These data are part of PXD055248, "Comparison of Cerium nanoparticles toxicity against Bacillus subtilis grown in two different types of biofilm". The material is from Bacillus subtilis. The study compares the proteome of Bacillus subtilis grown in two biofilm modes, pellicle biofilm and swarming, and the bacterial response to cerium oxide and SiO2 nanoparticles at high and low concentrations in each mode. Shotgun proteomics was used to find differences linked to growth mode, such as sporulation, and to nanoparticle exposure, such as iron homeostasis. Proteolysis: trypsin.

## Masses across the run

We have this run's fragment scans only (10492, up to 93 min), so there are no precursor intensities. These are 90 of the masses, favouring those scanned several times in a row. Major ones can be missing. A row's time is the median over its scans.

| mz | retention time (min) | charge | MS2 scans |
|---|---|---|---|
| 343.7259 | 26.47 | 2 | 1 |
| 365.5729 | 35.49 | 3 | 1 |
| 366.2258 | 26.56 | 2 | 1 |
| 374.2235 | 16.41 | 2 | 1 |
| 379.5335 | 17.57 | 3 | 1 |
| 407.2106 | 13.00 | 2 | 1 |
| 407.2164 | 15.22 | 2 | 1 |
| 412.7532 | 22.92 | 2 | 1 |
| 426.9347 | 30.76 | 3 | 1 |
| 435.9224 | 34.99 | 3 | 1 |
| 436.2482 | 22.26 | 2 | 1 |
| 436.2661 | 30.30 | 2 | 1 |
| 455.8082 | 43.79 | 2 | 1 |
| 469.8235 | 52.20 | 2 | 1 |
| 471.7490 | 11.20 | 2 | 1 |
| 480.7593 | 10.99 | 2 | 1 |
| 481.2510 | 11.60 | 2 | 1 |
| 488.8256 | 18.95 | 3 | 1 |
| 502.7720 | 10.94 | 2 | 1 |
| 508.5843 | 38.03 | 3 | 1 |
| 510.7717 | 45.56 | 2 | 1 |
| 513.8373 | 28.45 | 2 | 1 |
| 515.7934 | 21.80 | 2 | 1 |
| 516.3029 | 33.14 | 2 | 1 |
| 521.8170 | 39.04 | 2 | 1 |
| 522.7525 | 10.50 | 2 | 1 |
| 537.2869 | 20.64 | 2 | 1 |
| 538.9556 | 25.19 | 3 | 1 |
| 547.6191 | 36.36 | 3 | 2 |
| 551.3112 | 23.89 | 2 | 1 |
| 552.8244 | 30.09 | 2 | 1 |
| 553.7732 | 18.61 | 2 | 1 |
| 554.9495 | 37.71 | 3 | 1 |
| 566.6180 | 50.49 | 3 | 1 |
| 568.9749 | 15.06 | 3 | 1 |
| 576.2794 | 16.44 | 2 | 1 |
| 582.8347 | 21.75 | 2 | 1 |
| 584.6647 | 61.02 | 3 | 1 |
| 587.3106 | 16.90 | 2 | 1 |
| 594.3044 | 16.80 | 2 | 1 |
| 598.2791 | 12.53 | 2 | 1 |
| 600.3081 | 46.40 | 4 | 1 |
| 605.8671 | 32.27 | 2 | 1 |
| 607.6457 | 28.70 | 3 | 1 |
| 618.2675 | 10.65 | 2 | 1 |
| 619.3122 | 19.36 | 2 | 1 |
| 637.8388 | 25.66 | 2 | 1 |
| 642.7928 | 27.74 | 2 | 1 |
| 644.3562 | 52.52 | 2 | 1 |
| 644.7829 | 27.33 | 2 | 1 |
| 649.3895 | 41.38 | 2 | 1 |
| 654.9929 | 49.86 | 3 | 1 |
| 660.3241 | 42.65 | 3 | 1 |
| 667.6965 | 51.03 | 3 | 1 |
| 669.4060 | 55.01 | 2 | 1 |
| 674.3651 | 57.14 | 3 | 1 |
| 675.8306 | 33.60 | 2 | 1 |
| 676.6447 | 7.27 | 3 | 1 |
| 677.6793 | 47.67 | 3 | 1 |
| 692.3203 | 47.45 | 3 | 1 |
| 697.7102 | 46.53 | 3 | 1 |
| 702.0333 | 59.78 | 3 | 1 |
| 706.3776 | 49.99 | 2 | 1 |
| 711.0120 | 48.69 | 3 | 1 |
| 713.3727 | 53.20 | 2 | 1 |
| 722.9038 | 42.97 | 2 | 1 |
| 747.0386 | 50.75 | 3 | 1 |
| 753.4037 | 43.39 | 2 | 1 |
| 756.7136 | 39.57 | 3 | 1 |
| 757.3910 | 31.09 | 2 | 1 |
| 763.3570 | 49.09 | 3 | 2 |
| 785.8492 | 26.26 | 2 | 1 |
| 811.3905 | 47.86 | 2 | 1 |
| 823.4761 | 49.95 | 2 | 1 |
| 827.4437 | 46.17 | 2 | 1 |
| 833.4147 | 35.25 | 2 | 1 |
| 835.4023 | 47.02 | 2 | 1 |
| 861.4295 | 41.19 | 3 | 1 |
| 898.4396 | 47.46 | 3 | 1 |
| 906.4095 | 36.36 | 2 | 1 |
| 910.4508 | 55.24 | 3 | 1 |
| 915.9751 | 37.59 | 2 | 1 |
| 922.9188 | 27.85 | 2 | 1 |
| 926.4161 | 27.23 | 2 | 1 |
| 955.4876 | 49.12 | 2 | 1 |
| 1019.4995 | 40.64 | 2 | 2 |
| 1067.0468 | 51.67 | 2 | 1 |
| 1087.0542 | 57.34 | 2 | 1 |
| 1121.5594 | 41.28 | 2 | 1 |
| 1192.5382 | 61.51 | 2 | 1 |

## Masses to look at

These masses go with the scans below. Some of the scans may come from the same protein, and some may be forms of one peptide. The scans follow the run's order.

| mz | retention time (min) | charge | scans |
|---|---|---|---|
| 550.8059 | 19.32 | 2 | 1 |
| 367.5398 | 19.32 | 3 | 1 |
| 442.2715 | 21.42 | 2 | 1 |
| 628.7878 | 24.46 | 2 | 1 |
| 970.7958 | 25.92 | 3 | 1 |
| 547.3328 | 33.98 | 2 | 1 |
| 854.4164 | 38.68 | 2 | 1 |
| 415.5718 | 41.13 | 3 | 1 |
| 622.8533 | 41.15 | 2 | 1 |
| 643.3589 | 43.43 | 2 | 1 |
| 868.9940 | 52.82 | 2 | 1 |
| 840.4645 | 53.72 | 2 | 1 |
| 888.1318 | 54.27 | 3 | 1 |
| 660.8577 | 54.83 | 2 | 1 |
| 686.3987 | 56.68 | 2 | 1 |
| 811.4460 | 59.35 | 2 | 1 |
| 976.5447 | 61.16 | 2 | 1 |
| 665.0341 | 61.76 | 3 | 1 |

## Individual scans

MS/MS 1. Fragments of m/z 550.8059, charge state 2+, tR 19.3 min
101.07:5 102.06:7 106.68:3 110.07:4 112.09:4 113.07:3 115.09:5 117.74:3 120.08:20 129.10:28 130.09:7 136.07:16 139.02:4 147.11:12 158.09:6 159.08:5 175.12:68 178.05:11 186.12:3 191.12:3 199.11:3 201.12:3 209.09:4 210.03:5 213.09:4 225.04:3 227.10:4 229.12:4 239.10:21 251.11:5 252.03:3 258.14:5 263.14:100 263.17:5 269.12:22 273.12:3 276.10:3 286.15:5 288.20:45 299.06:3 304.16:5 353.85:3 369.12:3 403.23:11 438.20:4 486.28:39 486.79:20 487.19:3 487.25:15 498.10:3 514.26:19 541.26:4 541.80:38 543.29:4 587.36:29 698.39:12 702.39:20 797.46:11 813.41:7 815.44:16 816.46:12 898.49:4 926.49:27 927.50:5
Explained peaks: 175.12 is y1+ | 486.28 is y8++ | 541.80 is parent-H2O++ | 587.36 is y5+ | 926.49 is b8+ | 269.12 is b2-NH3+ | 702.39 is y6+ | 514.26 is b4+ | 698.39 is b6+ | 403.23 is y3+ | 797.46 is b7+ | 102.06 is a1+ | 158.09 is y1-NH3+ | 304.16 is y2+ | 286.15 is b2+ | 112.09 is Imm-R-NH3 | 898.49 is a8+
Peptide: ERIDAIVER
Confidence in the match: 99%
Source protein: Malate dehydrogenase (mdh, P49814)

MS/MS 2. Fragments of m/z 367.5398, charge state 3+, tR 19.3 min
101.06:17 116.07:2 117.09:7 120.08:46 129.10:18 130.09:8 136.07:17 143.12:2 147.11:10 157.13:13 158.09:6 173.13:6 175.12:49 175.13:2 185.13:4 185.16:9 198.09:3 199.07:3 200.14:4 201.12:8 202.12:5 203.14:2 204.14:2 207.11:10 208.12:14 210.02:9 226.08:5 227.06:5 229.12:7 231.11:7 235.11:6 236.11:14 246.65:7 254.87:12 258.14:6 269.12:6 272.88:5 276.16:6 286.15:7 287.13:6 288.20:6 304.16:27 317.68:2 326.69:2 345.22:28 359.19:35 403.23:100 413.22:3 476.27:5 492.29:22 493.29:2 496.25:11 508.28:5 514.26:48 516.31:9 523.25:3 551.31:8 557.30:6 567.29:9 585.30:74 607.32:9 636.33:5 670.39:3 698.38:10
Same neutral mass as scan 1, at another charge and at about the same time. The peaks in common include scan 1's b2+, b4+, b6+, y1+, y2+ and y3+.
Explained peaks: 403.23 is y3+ | 585.30 is b5+ | 175.12 is y1+ | 514.26 is b4+ | 304.16 is y2+ | 157.13 is int(AI-CO) | 496.25 is b4-H2O+ | 698.38 is b6+ | 567.29 is b5-H2O+ | 516.31 is y4+ | 201.12 is int(ID-CO) | 229.12 is int(ID) | 286.15 is b2+ | 269.12 is b2-NH3+ | 287.13 is y2-NH3+ | 557.30 is a5+ | 158.09 is y1-NH3+ | 202.12 is y3++ | 185.13 is int(AI)
Peptide: ERIDAIVER
Confidence in the match: 99%
Source protein: Malate dehydrogenase (mdh, P49814)

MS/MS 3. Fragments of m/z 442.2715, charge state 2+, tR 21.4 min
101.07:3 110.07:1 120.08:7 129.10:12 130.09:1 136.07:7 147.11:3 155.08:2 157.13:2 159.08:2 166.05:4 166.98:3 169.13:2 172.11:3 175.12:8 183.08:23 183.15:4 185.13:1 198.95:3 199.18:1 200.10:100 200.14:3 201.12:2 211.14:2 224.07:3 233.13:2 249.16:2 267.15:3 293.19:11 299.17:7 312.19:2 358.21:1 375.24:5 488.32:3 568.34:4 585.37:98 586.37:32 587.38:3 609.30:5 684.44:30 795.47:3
Explained peaks: 200.10 is b2+ | 585.37 is y5+ | 684.44 is y6+ | 183.08 is b2-NH3+ | 293.19 is y5++ | 175.12 is y1+ | 299.17 is b3+ | 375.24 is y3+ | 568.34 is y5-NH3+ | 101.07 is Imm-Q | 488.32 is y4+ | 172.11 is a2+ | 795.47 is y7-NH3+ | 312.19 is int(PIT) | 201.12 is int(TV) | 358.21 is y3-NH3+
Peptide: AQVPITVR
Confidence in the match: 99%
Source protein: Acetoin:2,6-dichlorophenolindophenol oxidoreductase subunit beta (acoB, O34591)

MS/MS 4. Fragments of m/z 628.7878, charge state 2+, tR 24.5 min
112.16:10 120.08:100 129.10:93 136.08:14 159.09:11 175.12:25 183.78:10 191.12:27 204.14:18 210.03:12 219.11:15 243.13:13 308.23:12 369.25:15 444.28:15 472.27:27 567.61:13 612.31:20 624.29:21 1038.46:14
Explained peaks: 120.08 is Imm-F | 129.10 is y1-H2O+ | 191.12 is a2+ | 624.29 is y6+ | 204.14 is y2+ | 219.11 is b2+ | 1038.46 is y9+ | 136.08 is Imm-Y | 159.09 is Imm-W
Peptide: FANWNGEYAGK
Confidence in the match: 90%
Source protein: UPF0344 protein YisL (yisL, O06725)

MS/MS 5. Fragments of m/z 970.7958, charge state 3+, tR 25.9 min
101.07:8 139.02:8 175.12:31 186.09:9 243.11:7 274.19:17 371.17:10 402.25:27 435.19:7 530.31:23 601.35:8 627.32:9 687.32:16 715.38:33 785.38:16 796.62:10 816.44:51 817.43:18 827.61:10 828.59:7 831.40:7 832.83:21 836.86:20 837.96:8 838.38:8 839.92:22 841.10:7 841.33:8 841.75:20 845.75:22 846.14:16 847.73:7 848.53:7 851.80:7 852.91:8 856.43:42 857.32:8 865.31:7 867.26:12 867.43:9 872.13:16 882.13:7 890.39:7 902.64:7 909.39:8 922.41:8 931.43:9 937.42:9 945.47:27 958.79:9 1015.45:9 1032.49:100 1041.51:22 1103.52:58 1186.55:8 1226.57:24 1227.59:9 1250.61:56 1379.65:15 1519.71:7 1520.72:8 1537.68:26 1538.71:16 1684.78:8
Explained peaks: 1032.49 is y9+ | 1103.52 is y10+ | 1250.61 is y11+ | 816.44 is y7+ | 856.43 is b8+ | 715.38 is y6+ | 175.12 is y1+ | 402.25 is y3+ | 945.47 is y8+ | 1226.57 is b12+ | 530.31 is y4+ | 1041.51 is b10+ | 274.19 is y2+ | 785.38 is b7+ | 687.32 is b13++ | 1379.65 is y12+ | 371.17 is int(QNQ) | 931.43 is b18-NH3++ | 186.09 is int(GQ) | 627.32 is b5+ | 601.35 is y5+ | 1684.78 is y15+ | 101.07 is Imm-Q | 1520.72 is y14-NH3+ | 243.11 is int(QN) | 435.19 is int(FGTE) | 1519.71 is y14-H2O+
Peptide: KQNQQSAAGQGQFGTEFASETNAQQVR
Confidence in the match: 99%
Source protein: Small, acid-soluble spore protein gamma-type (sspE, P07784)

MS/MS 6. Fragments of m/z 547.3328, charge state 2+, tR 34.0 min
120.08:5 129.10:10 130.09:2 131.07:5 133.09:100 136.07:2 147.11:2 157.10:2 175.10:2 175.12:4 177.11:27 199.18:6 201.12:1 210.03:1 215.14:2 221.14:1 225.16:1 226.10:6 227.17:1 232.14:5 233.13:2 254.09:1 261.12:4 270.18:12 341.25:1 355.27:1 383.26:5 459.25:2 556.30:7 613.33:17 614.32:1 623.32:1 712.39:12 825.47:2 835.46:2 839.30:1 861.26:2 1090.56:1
Explained peaks: no ion series assigned
Peptide: no peptide assigned

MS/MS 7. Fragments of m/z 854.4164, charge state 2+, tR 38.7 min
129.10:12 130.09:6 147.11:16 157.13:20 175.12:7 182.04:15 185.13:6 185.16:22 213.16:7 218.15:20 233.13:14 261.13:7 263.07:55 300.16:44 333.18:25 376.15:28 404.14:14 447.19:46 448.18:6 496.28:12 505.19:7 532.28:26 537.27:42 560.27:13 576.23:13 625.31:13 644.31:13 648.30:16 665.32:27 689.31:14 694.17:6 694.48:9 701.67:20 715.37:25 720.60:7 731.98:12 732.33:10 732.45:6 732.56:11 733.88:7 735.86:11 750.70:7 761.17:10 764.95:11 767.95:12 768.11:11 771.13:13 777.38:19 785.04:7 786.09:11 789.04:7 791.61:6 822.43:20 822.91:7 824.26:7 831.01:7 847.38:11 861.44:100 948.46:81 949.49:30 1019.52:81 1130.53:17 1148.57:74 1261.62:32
Explained peaks: 861.44 is y8+ | 1019.52 is y10+ | 948.46 is y9+ | 1148.57 is y11+ | 263.07 is int(DM[+15.9949]) | 447.19 is b4+ | 300.16 is b3+ | 537.27 is y5+ | 1261.62 is y12+ | 376.15 is int(LDM[+15.9949]) | 665.32 is y6+ | 532.28 is a5+ | 333.18 is y3+ | 157.13 is a2+ | 218.15 is y2+ | 1130.53 is y11-H2O+ | 147.11 is y1+ | 648.30 is y6-NH3+ | 689.31 is b6+ | 233.13 is int(M[+15.9949]L-CO) | 560.27 is b5+ | 625.31 is b6-CH4SO+ | 129.10 is y1-H2O+ | 496.28 is b5-CH4SO+ | 847.38 is b8+ | 261.13 is int(M[+15.9949]L) | 505.19 is int(DM[+15.9949]LE) | 185.13 is b2+ | 130.09 is y1-NH3+ | 448.18 is int(QGFD)
Peptide: ALDM[+15.9949]LEASPVQGFDAK
Confidence in the match: 99%
Source protein: Malate dehydrogenase (mdh, P49814)

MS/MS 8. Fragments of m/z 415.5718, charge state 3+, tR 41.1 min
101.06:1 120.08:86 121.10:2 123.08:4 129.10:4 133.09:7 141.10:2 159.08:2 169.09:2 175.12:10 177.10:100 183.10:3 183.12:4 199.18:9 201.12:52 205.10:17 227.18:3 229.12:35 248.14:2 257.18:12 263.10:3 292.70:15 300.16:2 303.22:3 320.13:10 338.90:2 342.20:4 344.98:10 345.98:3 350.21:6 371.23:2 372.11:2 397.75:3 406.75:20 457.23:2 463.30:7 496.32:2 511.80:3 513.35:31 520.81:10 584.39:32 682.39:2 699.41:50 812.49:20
Explained peaks: 177.10 is a2+ | 120.08 is Imm-F | 201.12 is int(DL-CO) | 699.41 is y6+ | 229.12 is int(DL) | 584.39 is y5+ | 513.35 is y4+ | 812.49 is y7+ | 406.75 is y7++ | 205.10 is b2+ | 292.70 is y5++ | 257.18 is y4++ | 175.12 is y1+ | 520.81 is y9++ | 320.13 is b3+ | 199.18 is int(LL-CO) | 463.30 is y8++ | 350.21 is y6++ | 342.20 is int(DLL) | 303.22 is y2+ | 227.18 is int(LL) | 511.80 is y9-H2O++ | 263.10 is int(FD) | 397.75 is y7-H2O++ | 682.39 is y6-NH3+ | 496.32 is y4-NH3+ | 457.23 is int(DLLD) | 300.16 is int(LDA)
Peptide: GFDLLDAPIKR
Confidence in the match: 99%
Source protein: Acetoin:2,6-dichlorophenolindophenol oxidoreductase subunit beta (acoB, O34591)

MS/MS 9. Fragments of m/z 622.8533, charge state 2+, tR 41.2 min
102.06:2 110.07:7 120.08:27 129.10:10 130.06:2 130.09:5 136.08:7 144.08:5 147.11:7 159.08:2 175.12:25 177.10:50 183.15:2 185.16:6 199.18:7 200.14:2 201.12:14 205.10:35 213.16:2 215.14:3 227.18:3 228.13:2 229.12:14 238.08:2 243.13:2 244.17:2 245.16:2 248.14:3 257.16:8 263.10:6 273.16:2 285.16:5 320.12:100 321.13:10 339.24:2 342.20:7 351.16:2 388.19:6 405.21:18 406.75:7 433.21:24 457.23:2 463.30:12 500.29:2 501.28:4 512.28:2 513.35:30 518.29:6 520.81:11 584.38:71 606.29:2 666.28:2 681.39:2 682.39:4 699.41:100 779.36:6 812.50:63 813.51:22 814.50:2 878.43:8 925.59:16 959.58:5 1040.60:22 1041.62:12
Same neutral mass as scan 8, in a different charge state and at about the same time. Recurring here: that scan's y1+, y4+, y5+, y6+, y7+, y7++, y8++ and y9++.
Explained peaks: 320.12 is b3+ | 699.41 is y6+ | 584.38 is y5+ | 812.50 is y7+ | 177.10 is a2+ | 205.10 is b2+ | 513.35 is y4+ | 120.08 is Imm-F | 175.12 is y1+ | 433.21 is b4+ | 1040.60 is y9+ | 405.21 is a4+ | 925.59 is y8+ | 201.12 is int(DL-CO) | 229.12 is int(DL) | 463.30 is y8++ | 520.81 is y9++ | 406.75 is y7++ | 342.20 is int(DLL) | 199.18 is int(LL-CO) | 682.39 is y6-NH3+ | 227.18 is int(LL) | 339.24 is int(PIK) | 457.23 is int(DLLD) | 681.39 is y6-H2O+
Peptide: GFDLLDAPIKR
Confidence in the match: 99%
Source protein: Acetoin:2,6-dichlorophenolindophenol oxidoreductase subunit beta (acoB, O34591)

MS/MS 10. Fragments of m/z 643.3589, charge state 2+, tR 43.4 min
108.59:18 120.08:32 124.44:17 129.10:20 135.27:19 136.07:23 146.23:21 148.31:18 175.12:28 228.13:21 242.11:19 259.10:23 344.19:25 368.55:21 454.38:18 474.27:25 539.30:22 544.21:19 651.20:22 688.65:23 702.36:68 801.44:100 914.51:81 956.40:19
Explained peaks: 801.44 is y7+ | 175.12 is y1+ | 474.27 is y4+ | 259.10 is b3+
Peptide: GSNLLVLDEGIR
Confidence in the match: 60%
Source protein: UDP-N-acetylenolpyruvoylglucosamine reductase (murB, P18579), if the peptide is right

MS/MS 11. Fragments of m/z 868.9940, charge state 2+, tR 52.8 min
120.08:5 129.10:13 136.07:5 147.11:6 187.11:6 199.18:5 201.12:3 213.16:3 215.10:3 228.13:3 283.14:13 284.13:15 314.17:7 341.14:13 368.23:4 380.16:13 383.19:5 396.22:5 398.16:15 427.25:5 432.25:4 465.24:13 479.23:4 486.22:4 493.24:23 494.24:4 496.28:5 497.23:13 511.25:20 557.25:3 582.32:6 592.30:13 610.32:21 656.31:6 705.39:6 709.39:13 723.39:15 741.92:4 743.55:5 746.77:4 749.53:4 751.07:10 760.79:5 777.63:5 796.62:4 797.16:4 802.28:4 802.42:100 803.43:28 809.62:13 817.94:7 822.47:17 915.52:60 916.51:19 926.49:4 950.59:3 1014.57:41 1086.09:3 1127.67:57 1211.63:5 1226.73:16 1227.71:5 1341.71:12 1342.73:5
Explained peaks: 802.42 is y8+ | 915.52 is y9+ | 1127.67 is y11+ | 1014.57 is y10+ | 803.43 is y17-H2O++ | 493.24 is b6-H2O+ | 610.32 is b7+ | 511.25 is b6+ | 822.47 is b9+ | 1226.73 is y12+ | 723.39 is b8+ | 129.10 is y1-H2O+ | 341.14 is int(GPAD) | 283.14 is int(GGPA) | 592.30 is b7-H2O+ | 147.11 is y1+ | 705.39 is y7+ | 187.11 is int(SV) | 582.32 is a7+ | 383.19 is int(PADV) | 396.22 is b5+ | 496.28 is int(PADVL) | 427.25 is int(DVLV) | 432.25 is y4+ | 486.22 is int(PSSVD) | 215.10 is int(DV) | 557.25 is int(PSSVDA) | 213.16 is int(VL) | 228.13 is b3+
Peptide: IGGPADVLVIPSSVDAVK
Confidence in the match: 99%
Source protein: UDP-N-acetylenolpyruvoylglucosamine reductase (murB, P18579)

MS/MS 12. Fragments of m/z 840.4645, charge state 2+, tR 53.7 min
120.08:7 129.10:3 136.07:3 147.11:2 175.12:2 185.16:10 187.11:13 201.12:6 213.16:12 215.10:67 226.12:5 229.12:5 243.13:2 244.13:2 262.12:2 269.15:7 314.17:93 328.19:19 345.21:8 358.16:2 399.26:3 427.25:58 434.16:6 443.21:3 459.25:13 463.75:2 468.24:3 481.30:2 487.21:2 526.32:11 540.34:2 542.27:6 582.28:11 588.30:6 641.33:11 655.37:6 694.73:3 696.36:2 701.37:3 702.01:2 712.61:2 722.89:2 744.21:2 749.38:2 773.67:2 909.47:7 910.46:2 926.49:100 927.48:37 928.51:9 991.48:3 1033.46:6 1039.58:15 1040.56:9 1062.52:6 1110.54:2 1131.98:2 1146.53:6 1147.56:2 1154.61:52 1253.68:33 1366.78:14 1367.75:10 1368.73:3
Explained peaks: 926.49 is y8+ | 314.17 is b3+ | 215.10 is b2+ | 427.25 is b4+ | 1154.61 is y10+ | 1253.68 is y11+ | 328.19 is y3-NH3+ | 1039.58 is y9+ | 1366.78 is y12+ | 187.11 is a2+ | 459.25 is y4+ | 213.16 is int(VL) | 526.32 is b5+ | 582.28 is int(PQLEN) | 185.16 is int(VL-CO) | 345.21 is y3+ | 909.47 is y8-NH3+ | 588.30 is y5+ | 201.12 is int(DI-CO) | 226.12 is int(PQ) | 229.12 is int(DI) | 468.24 is int(PQLE) | 701.37 is y6+ | 129.10 is y1-H2O+ | 147.11 is y1+ | 463.75 is y8++
Peptide: DVVLVDIPQLENPTK
Confidence in the match: 99%
Source protein: Malate dehydrogenase (mdh, P49814)

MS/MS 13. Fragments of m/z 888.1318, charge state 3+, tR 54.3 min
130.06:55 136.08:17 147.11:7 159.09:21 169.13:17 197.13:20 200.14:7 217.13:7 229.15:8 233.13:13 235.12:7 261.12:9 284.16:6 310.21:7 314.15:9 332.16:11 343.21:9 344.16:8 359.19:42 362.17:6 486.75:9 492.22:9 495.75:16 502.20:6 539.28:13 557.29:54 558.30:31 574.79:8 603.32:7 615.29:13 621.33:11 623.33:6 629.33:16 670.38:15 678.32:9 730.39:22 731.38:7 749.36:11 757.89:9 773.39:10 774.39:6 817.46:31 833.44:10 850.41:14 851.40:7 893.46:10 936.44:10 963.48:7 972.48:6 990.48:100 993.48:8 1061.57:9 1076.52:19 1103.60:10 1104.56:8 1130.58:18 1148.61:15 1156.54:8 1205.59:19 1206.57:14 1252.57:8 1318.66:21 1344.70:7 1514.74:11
Explained peaks: 557.29 is y5+ | 359.19 is y3+ | 817.46 is b8+ | 1318.66 is y11+ | 197.13 is b2-H2O+ | 1205.59 is y10+ | 1076.52 is y9+ | 1130.58 is b11-H2O+ | 136.08 is Imm-Y | 670.38 is y6+ | 1148.61 is b11+ | 539.28 is y5-H2O+ | 1514.74 is y13+ | 621.33 is b6+ | 833.44 is y7+ | 1061.57 is b10+ | 757.89 is y13++ | 603.32 is b6-H2O+ | 147.11 is y1+ | 310.21 is int(PVL) | 623.33 is b12++ | 284.16 is int(SPV)
Peptide: ITAPHTPVPFSPVLEDQYLPTPDK
Confidence in the match: 99%
Source protein: Acetoin:2,6-dichlorophenolindophenol oxidoreductase subunit beta (acoB, O34591)

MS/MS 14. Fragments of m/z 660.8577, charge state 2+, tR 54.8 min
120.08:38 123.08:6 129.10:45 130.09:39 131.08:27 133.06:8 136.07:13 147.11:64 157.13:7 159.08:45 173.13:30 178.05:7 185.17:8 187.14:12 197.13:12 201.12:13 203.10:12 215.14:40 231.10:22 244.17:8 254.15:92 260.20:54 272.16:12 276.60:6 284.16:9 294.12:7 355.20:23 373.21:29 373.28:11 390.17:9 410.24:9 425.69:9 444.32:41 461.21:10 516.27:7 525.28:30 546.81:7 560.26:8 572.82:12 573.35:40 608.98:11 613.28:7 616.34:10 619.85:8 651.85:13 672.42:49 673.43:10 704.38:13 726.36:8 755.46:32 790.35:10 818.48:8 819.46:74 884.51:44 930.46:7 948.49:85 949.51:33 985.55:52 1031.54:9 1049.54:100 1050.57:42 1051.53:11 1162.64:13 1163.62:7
Explained peaks: 1049.54 is y9+ | 254.15 is b3-H2O+ | 948.49 is y8+ | 819.46 is y7+ | 147.11 is y1+ | 260.20 is y2+ | 985.55 is y9-CH4SO+ | 672.42 is y6+ | 159.08 is b2+ | 129.10 is y1-H2O+ | 884.51 is y8-CH4SO+ | 444.32 is y4+ | 573.35 is y5+ | 215.14 is int(LT) | 130.09 is y1-NH3+ | 755.46 is y7-CH4SO+ | 173.13 is int(SL-CO) | 525.28 is y9++ | 373.21 is b4+ | 131.08 is a2+ | 355.20 is b4-H2O+ | 231.10 is int(TE) | 651.85 is parent-H2O++ | 1162.64 is y10+ | 201.12 is int(SL) | 197.13 is int(LT-H2O) | 203.10 is int(TE-CO) | 572.82 is y10-H2O++ | 272.16 is b3+ | 187.14 is int(LT-CO) | 373.28 is y3+ | 616.34 is y11-H2O++ | 410.24 is y7++ | 1031.54 is y9-H2O+ | 244.17 is a3+ | 516.27 is y9-H2O++
Peptide: ASLTEM[+15.9949]VEAILK
Confidence in the match: 99%
Source protein: Malate dehydrogenase (mdh, P49814)

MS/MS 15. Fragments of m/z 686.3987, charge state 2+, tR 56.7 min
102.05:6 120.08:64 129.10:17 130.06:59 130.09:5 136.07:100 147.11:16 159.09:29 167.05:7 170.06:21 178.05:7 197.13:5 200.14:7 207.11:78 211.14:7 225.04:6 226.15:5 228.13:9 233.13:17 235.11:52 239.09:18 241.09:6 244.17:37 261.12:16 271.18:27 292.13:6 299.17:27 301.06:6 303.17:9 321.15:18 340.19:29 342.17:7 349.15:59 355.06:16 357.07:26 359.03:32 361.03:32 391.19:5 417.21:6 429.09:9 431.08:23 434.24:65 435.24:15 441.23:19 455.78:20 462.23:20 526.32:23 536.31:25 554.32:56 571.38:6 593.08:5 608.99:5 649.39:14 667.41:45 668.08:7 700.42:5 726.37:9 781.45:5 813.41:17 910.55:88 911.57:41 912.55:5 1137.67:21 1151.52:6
Explained peaks: 136.07 is Imm-Y | 910.55 is y8+ | 207.11 is a2+ | 349.15 is b4+ | 235.11 is b2+ | 244.17 is y2+ | 340.19 is int(PLE) | 299.17 is int(AGGI) | 1137.67 is y11+ | 462.23 is b5+ | 455.78 is y8++ | 441.23 is int(PLET) | 321.15 is a4+ | 129.10 is y1-H2O+ | 147.11 is y1+ | 228.13 is int(GGI) | 102.05 is Imm-E | 292.13 is b3+ | 571.38 is y5+ | 700.42 is y6+ | 226.15 is y2-H2O+ | 130.09 is y1-NH3+
Peptide: YAGGIPLETLIPK
Confidence in the match: 99%
Source protein: Malate dehydrogenase (mdh, P49814)

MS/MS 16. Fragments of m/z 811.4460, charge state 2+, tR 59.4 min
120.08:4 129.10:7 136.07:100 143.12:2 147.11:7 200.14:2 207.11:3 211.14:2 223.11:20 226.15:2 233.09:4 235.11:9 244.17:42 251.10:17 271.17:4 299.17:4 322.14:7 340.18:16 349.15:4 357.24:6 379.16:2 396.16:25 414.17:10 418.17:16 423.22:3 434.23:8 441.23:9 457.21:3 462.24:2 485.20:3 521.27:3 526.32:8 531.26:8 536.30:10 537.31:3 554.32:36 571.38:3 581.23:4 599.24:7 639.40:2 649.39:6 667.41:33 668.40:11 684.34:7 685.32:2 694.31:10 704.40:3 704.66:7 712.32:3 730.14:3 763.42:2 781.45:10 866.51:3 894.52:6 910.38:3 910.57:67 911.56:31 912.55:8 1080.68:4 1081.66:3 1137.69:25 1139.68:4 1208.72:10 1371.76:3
Relative to scan 15, this peptide measures about 250.09 Da heavier. Recurring here: that scan's y1+, y2+, y5+ and y11+. Moved by the same mass: that scan's b2+ to 485.20 (b4+ here), b4+ to 599.24 (b6+ here), b5+ to 712.32 (b7+ here).
Explained peaks: 136.07 is Imm-Y | 910.57 is y8+ | 244.17 is y2+ | 554.32 is int(PLETL) | 396.16 is b3-H2O+ | 1137.69 is y11+ | 223.11 is a2+ | 251.10 is b2+ | 340.18 is int(PLE) | 694.31 is b7-H2O+ | 1208.72 is y12+ | 414.17 is b3+ | 235.11 is int(YA) | 441.23 is int(PLET) | 129.10 is y1-H2O+ | 599.24 is b6+ | 322.14 is int(SYA) | 684.34 is a7+ | 147.11 is y1+ | 357.24 is y3+ | 349.15 is int(YAGG) | 299.17 is int(AGGI) | 1080.68 is y10+ | 581.23 is b6-H2O+ | 233.09 is b2-H2O+ | 457.21 is a4+ | 485.20 is b4+ | 712.32 is b7+ | 571.38 is y5+ | 207.11 is int(YA-CO) | 379.16 is int(SYAG) | 226.15 is y2-H2O+
Peptide: YSYAGGIPLETLIPK
Confidence in the match: 99%
Source protein: Malate dehydrogenase (mdh, P49814)

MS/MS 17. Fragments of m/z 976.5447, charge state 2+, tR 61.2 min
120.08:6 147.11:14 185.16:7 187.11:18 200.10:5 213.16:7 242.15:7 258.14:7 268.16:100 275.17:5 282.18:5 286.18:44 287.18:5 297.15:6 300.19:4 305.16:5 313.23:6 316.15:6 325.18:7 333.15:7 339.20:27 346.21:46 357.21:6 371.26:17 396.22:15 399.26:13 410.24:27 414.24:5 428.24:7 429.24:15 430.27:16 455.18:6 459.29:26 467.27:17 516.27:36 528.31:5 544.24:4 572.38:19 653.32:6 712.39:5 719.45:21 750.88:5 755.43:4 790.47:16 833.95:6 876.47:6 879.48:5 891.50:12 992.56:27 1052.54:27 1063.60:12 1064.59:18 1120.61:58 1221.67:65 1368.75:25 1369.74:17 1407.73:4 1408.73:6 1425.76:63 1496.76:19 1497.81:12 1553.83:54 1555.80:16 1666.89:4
Explained peaks: 268.16 is b3-H2O+ | 1221.67 is y12+ | 1425.76 is y14+ | 1120.61 is y11+ | 1553.83 is y16+ | 346.21 is y3+ | 286.18 is b3+ | 992.56 is y9+ | 459.29 is y4+ | 1368.75 is y13+ | 719.45 is y6+ | 572.38 is y5+ | 187.11 is b2+ | 371.26 is a4+ | 790.47 is y7+ | 147.11 is y1+ | 399.26 is b4+ | 1063.60 is y10+ | 213.16 is int(VI) | 333.15 is int(GAGF) | 185.16 is int(VI-CO) | 258.14 is y2-NH3+ | 242.15 is int(IGA) | 833.95 is y17++ | 357.21 is int(SVIG) | 120.08 is Imm-F | 1408.73 is y14-NH3+ | 275.17 is y2+ | 282.18 is int(SVI-H2O) | 200.10 is int(AQ) | 300.19 is int(SVI) | 1666.89 is y17+
Peptide: VSVIGAGFTGATTAFLIAQK
Confidence in the match: 99%
Source protein: Malate dehydrogenase (mdh, P49814)

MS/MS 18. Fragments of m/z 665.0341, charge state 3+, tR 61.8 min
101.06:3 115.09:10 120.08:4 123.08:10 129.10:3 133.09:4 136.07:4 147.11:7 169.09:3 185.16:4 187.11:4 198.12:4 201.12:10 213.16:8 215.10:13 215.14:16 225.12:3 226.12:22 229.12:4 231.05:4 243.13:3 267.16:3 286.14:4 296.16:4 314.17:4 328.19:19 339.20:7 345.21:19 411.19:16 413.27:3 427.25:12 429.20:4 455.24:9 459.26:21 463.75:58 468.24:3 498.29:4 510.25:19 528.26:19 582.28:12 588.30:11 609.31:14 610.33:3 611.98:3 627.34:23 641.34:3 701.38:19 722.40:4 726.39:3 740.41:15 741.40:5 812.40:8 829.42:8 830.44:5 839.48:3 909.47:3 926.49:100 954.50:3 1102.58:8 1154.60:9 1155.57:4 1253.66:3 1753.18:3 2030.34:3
Compared with scan 12, the neutral mass is about 313.17 Da heavier. Recurring here: scan 12's y3+, y4+, y5+, y6+, y8+, y8++, y10+ and y11+. Moved by the same mass: scan 12's b2+ to 528.26 (b5+ here), b3+ to 627.34 (b6+ here), b4+ to 740.41 (b7+ here), b5+ to 839.48 (b8+ here).
Explained peaks: 926.49 is y8+ | 463.75 is y8++ | 627.34 is b6+ | 226.12 is int(PQ) | 459.26 is y4+ | 701.38 is y6+ | 528.26 is b5+ | 328.19 is y3-NH3+ | 345.21 is y3+ | 510.25 is b5-H2O+ | 215.14 is a2+ | 411.19 is b4-H2O+ | 740.41 is b7+ | 609.31 is b6-H2O+ | 215.10 is int(DV) | 582.28 is int(PQLEN) | 427.25 is int(DVVL) | 588.30 is y5+ | 201.12 is int(DI-CO) | 1154.60 is y10+ | 455.24 is y8-NH3++ | 812.40 is y7-NH3+ | 829.42 is y7+ | 213.16 is int(VL) | 339.20 is int(IPQ) | 147.11 is y1+ | 722.40 is b7-H2O+ | 229.12 is int(DI) | 187.11 is int(DV-CO) | 429.20 is b4+ | 296.16 is b3-H2O+ | 286.14 is y5-NH3++ | 314.17 is b3+ | 185.16 is int(VL-CO) | 198.12 is int(PQ-CO) | 954.50 is b9+ | 225.12 is b2-H2O+ | 1253.66 is y11+ | 243.13 is b2+ | 909.47 is y8-NH3+ | 839.48 is b8+ | 129.10 is y1-H2O+ | 468.24 is int(PQLE)
Peptide: ELADVVLVDIPQLENPTK
Confidence in the match: 99%
Source protein: Malate dehydrogenase (mdh, P49814)

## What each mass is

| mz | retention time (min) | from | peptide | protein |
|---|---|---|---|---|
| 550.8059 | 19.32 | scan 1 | ERIDAIVER | mdh |
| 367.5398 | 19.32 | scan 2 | ERIDAIVER | mdh |
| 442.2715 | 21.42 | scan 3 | AQVPITVR | acoB |
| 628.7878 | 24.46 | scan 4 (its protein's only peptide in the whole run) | FANWNGEYAGK | yisL (rests on one peptide) |
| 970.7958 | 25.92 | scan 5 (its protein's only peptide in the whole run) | KQNQQSAAGQGQFGTEFASETNAQQVR | sspE (rests on one peptide) |
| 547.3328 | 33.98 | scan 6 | unassigned | - |
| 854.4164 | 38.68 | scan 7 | ALDM[+15.9949]LEASPVQGFDAK | mdh |
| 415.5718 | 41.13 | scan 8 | GFDLLDAPIKR | acoB |
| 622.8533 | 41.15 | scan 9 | GFDLLDAPIKR | acoB |
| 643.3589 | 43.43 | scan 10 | GSNLLVLDEGIR (uncertain) | murB, if the peptide is right |
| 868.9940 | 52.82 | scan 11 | IGGPADVLVIPSSVDAVK | murB |
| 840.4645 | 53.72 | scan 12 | DVVLVDIPQLENPTK | mdh |
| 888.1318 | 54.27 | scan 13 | ITAPHTPVPFSPVLEDQYLPTPDK | acoB |
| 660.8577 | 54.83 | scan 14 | ASLTEM[+15.9949]VEAILK | mdh |
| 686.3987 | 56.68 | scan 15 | YAGGIPLETLIPK | mdh |
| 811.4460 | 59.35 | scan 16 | YSYAGGIPLETLIPK | mdh |
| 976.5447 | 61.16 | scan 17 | VSVIGAGFTGATTAFLIAQK | mdh |
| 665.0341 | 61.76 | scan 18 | ELADVVLVDIPQLENPTK | mdh |

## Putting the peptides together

- Scans 1, 2, 7, 12, 14, 15, 16, 17 and 18: 8 peptides of Malate dehydrogenase (mdh, P49814). These scans cover residues 8-45, 48-63, 190-213 and 236-247 of its 312 residues.
- Scans 3, 8, 9 and 13: 3 peptides of Acetoin:2,6-dichlorophenolindophenol oxidoreductase subunit beta (acoB, O34591). These scans cover residues 122-129 and 293-327 of its 342 residues.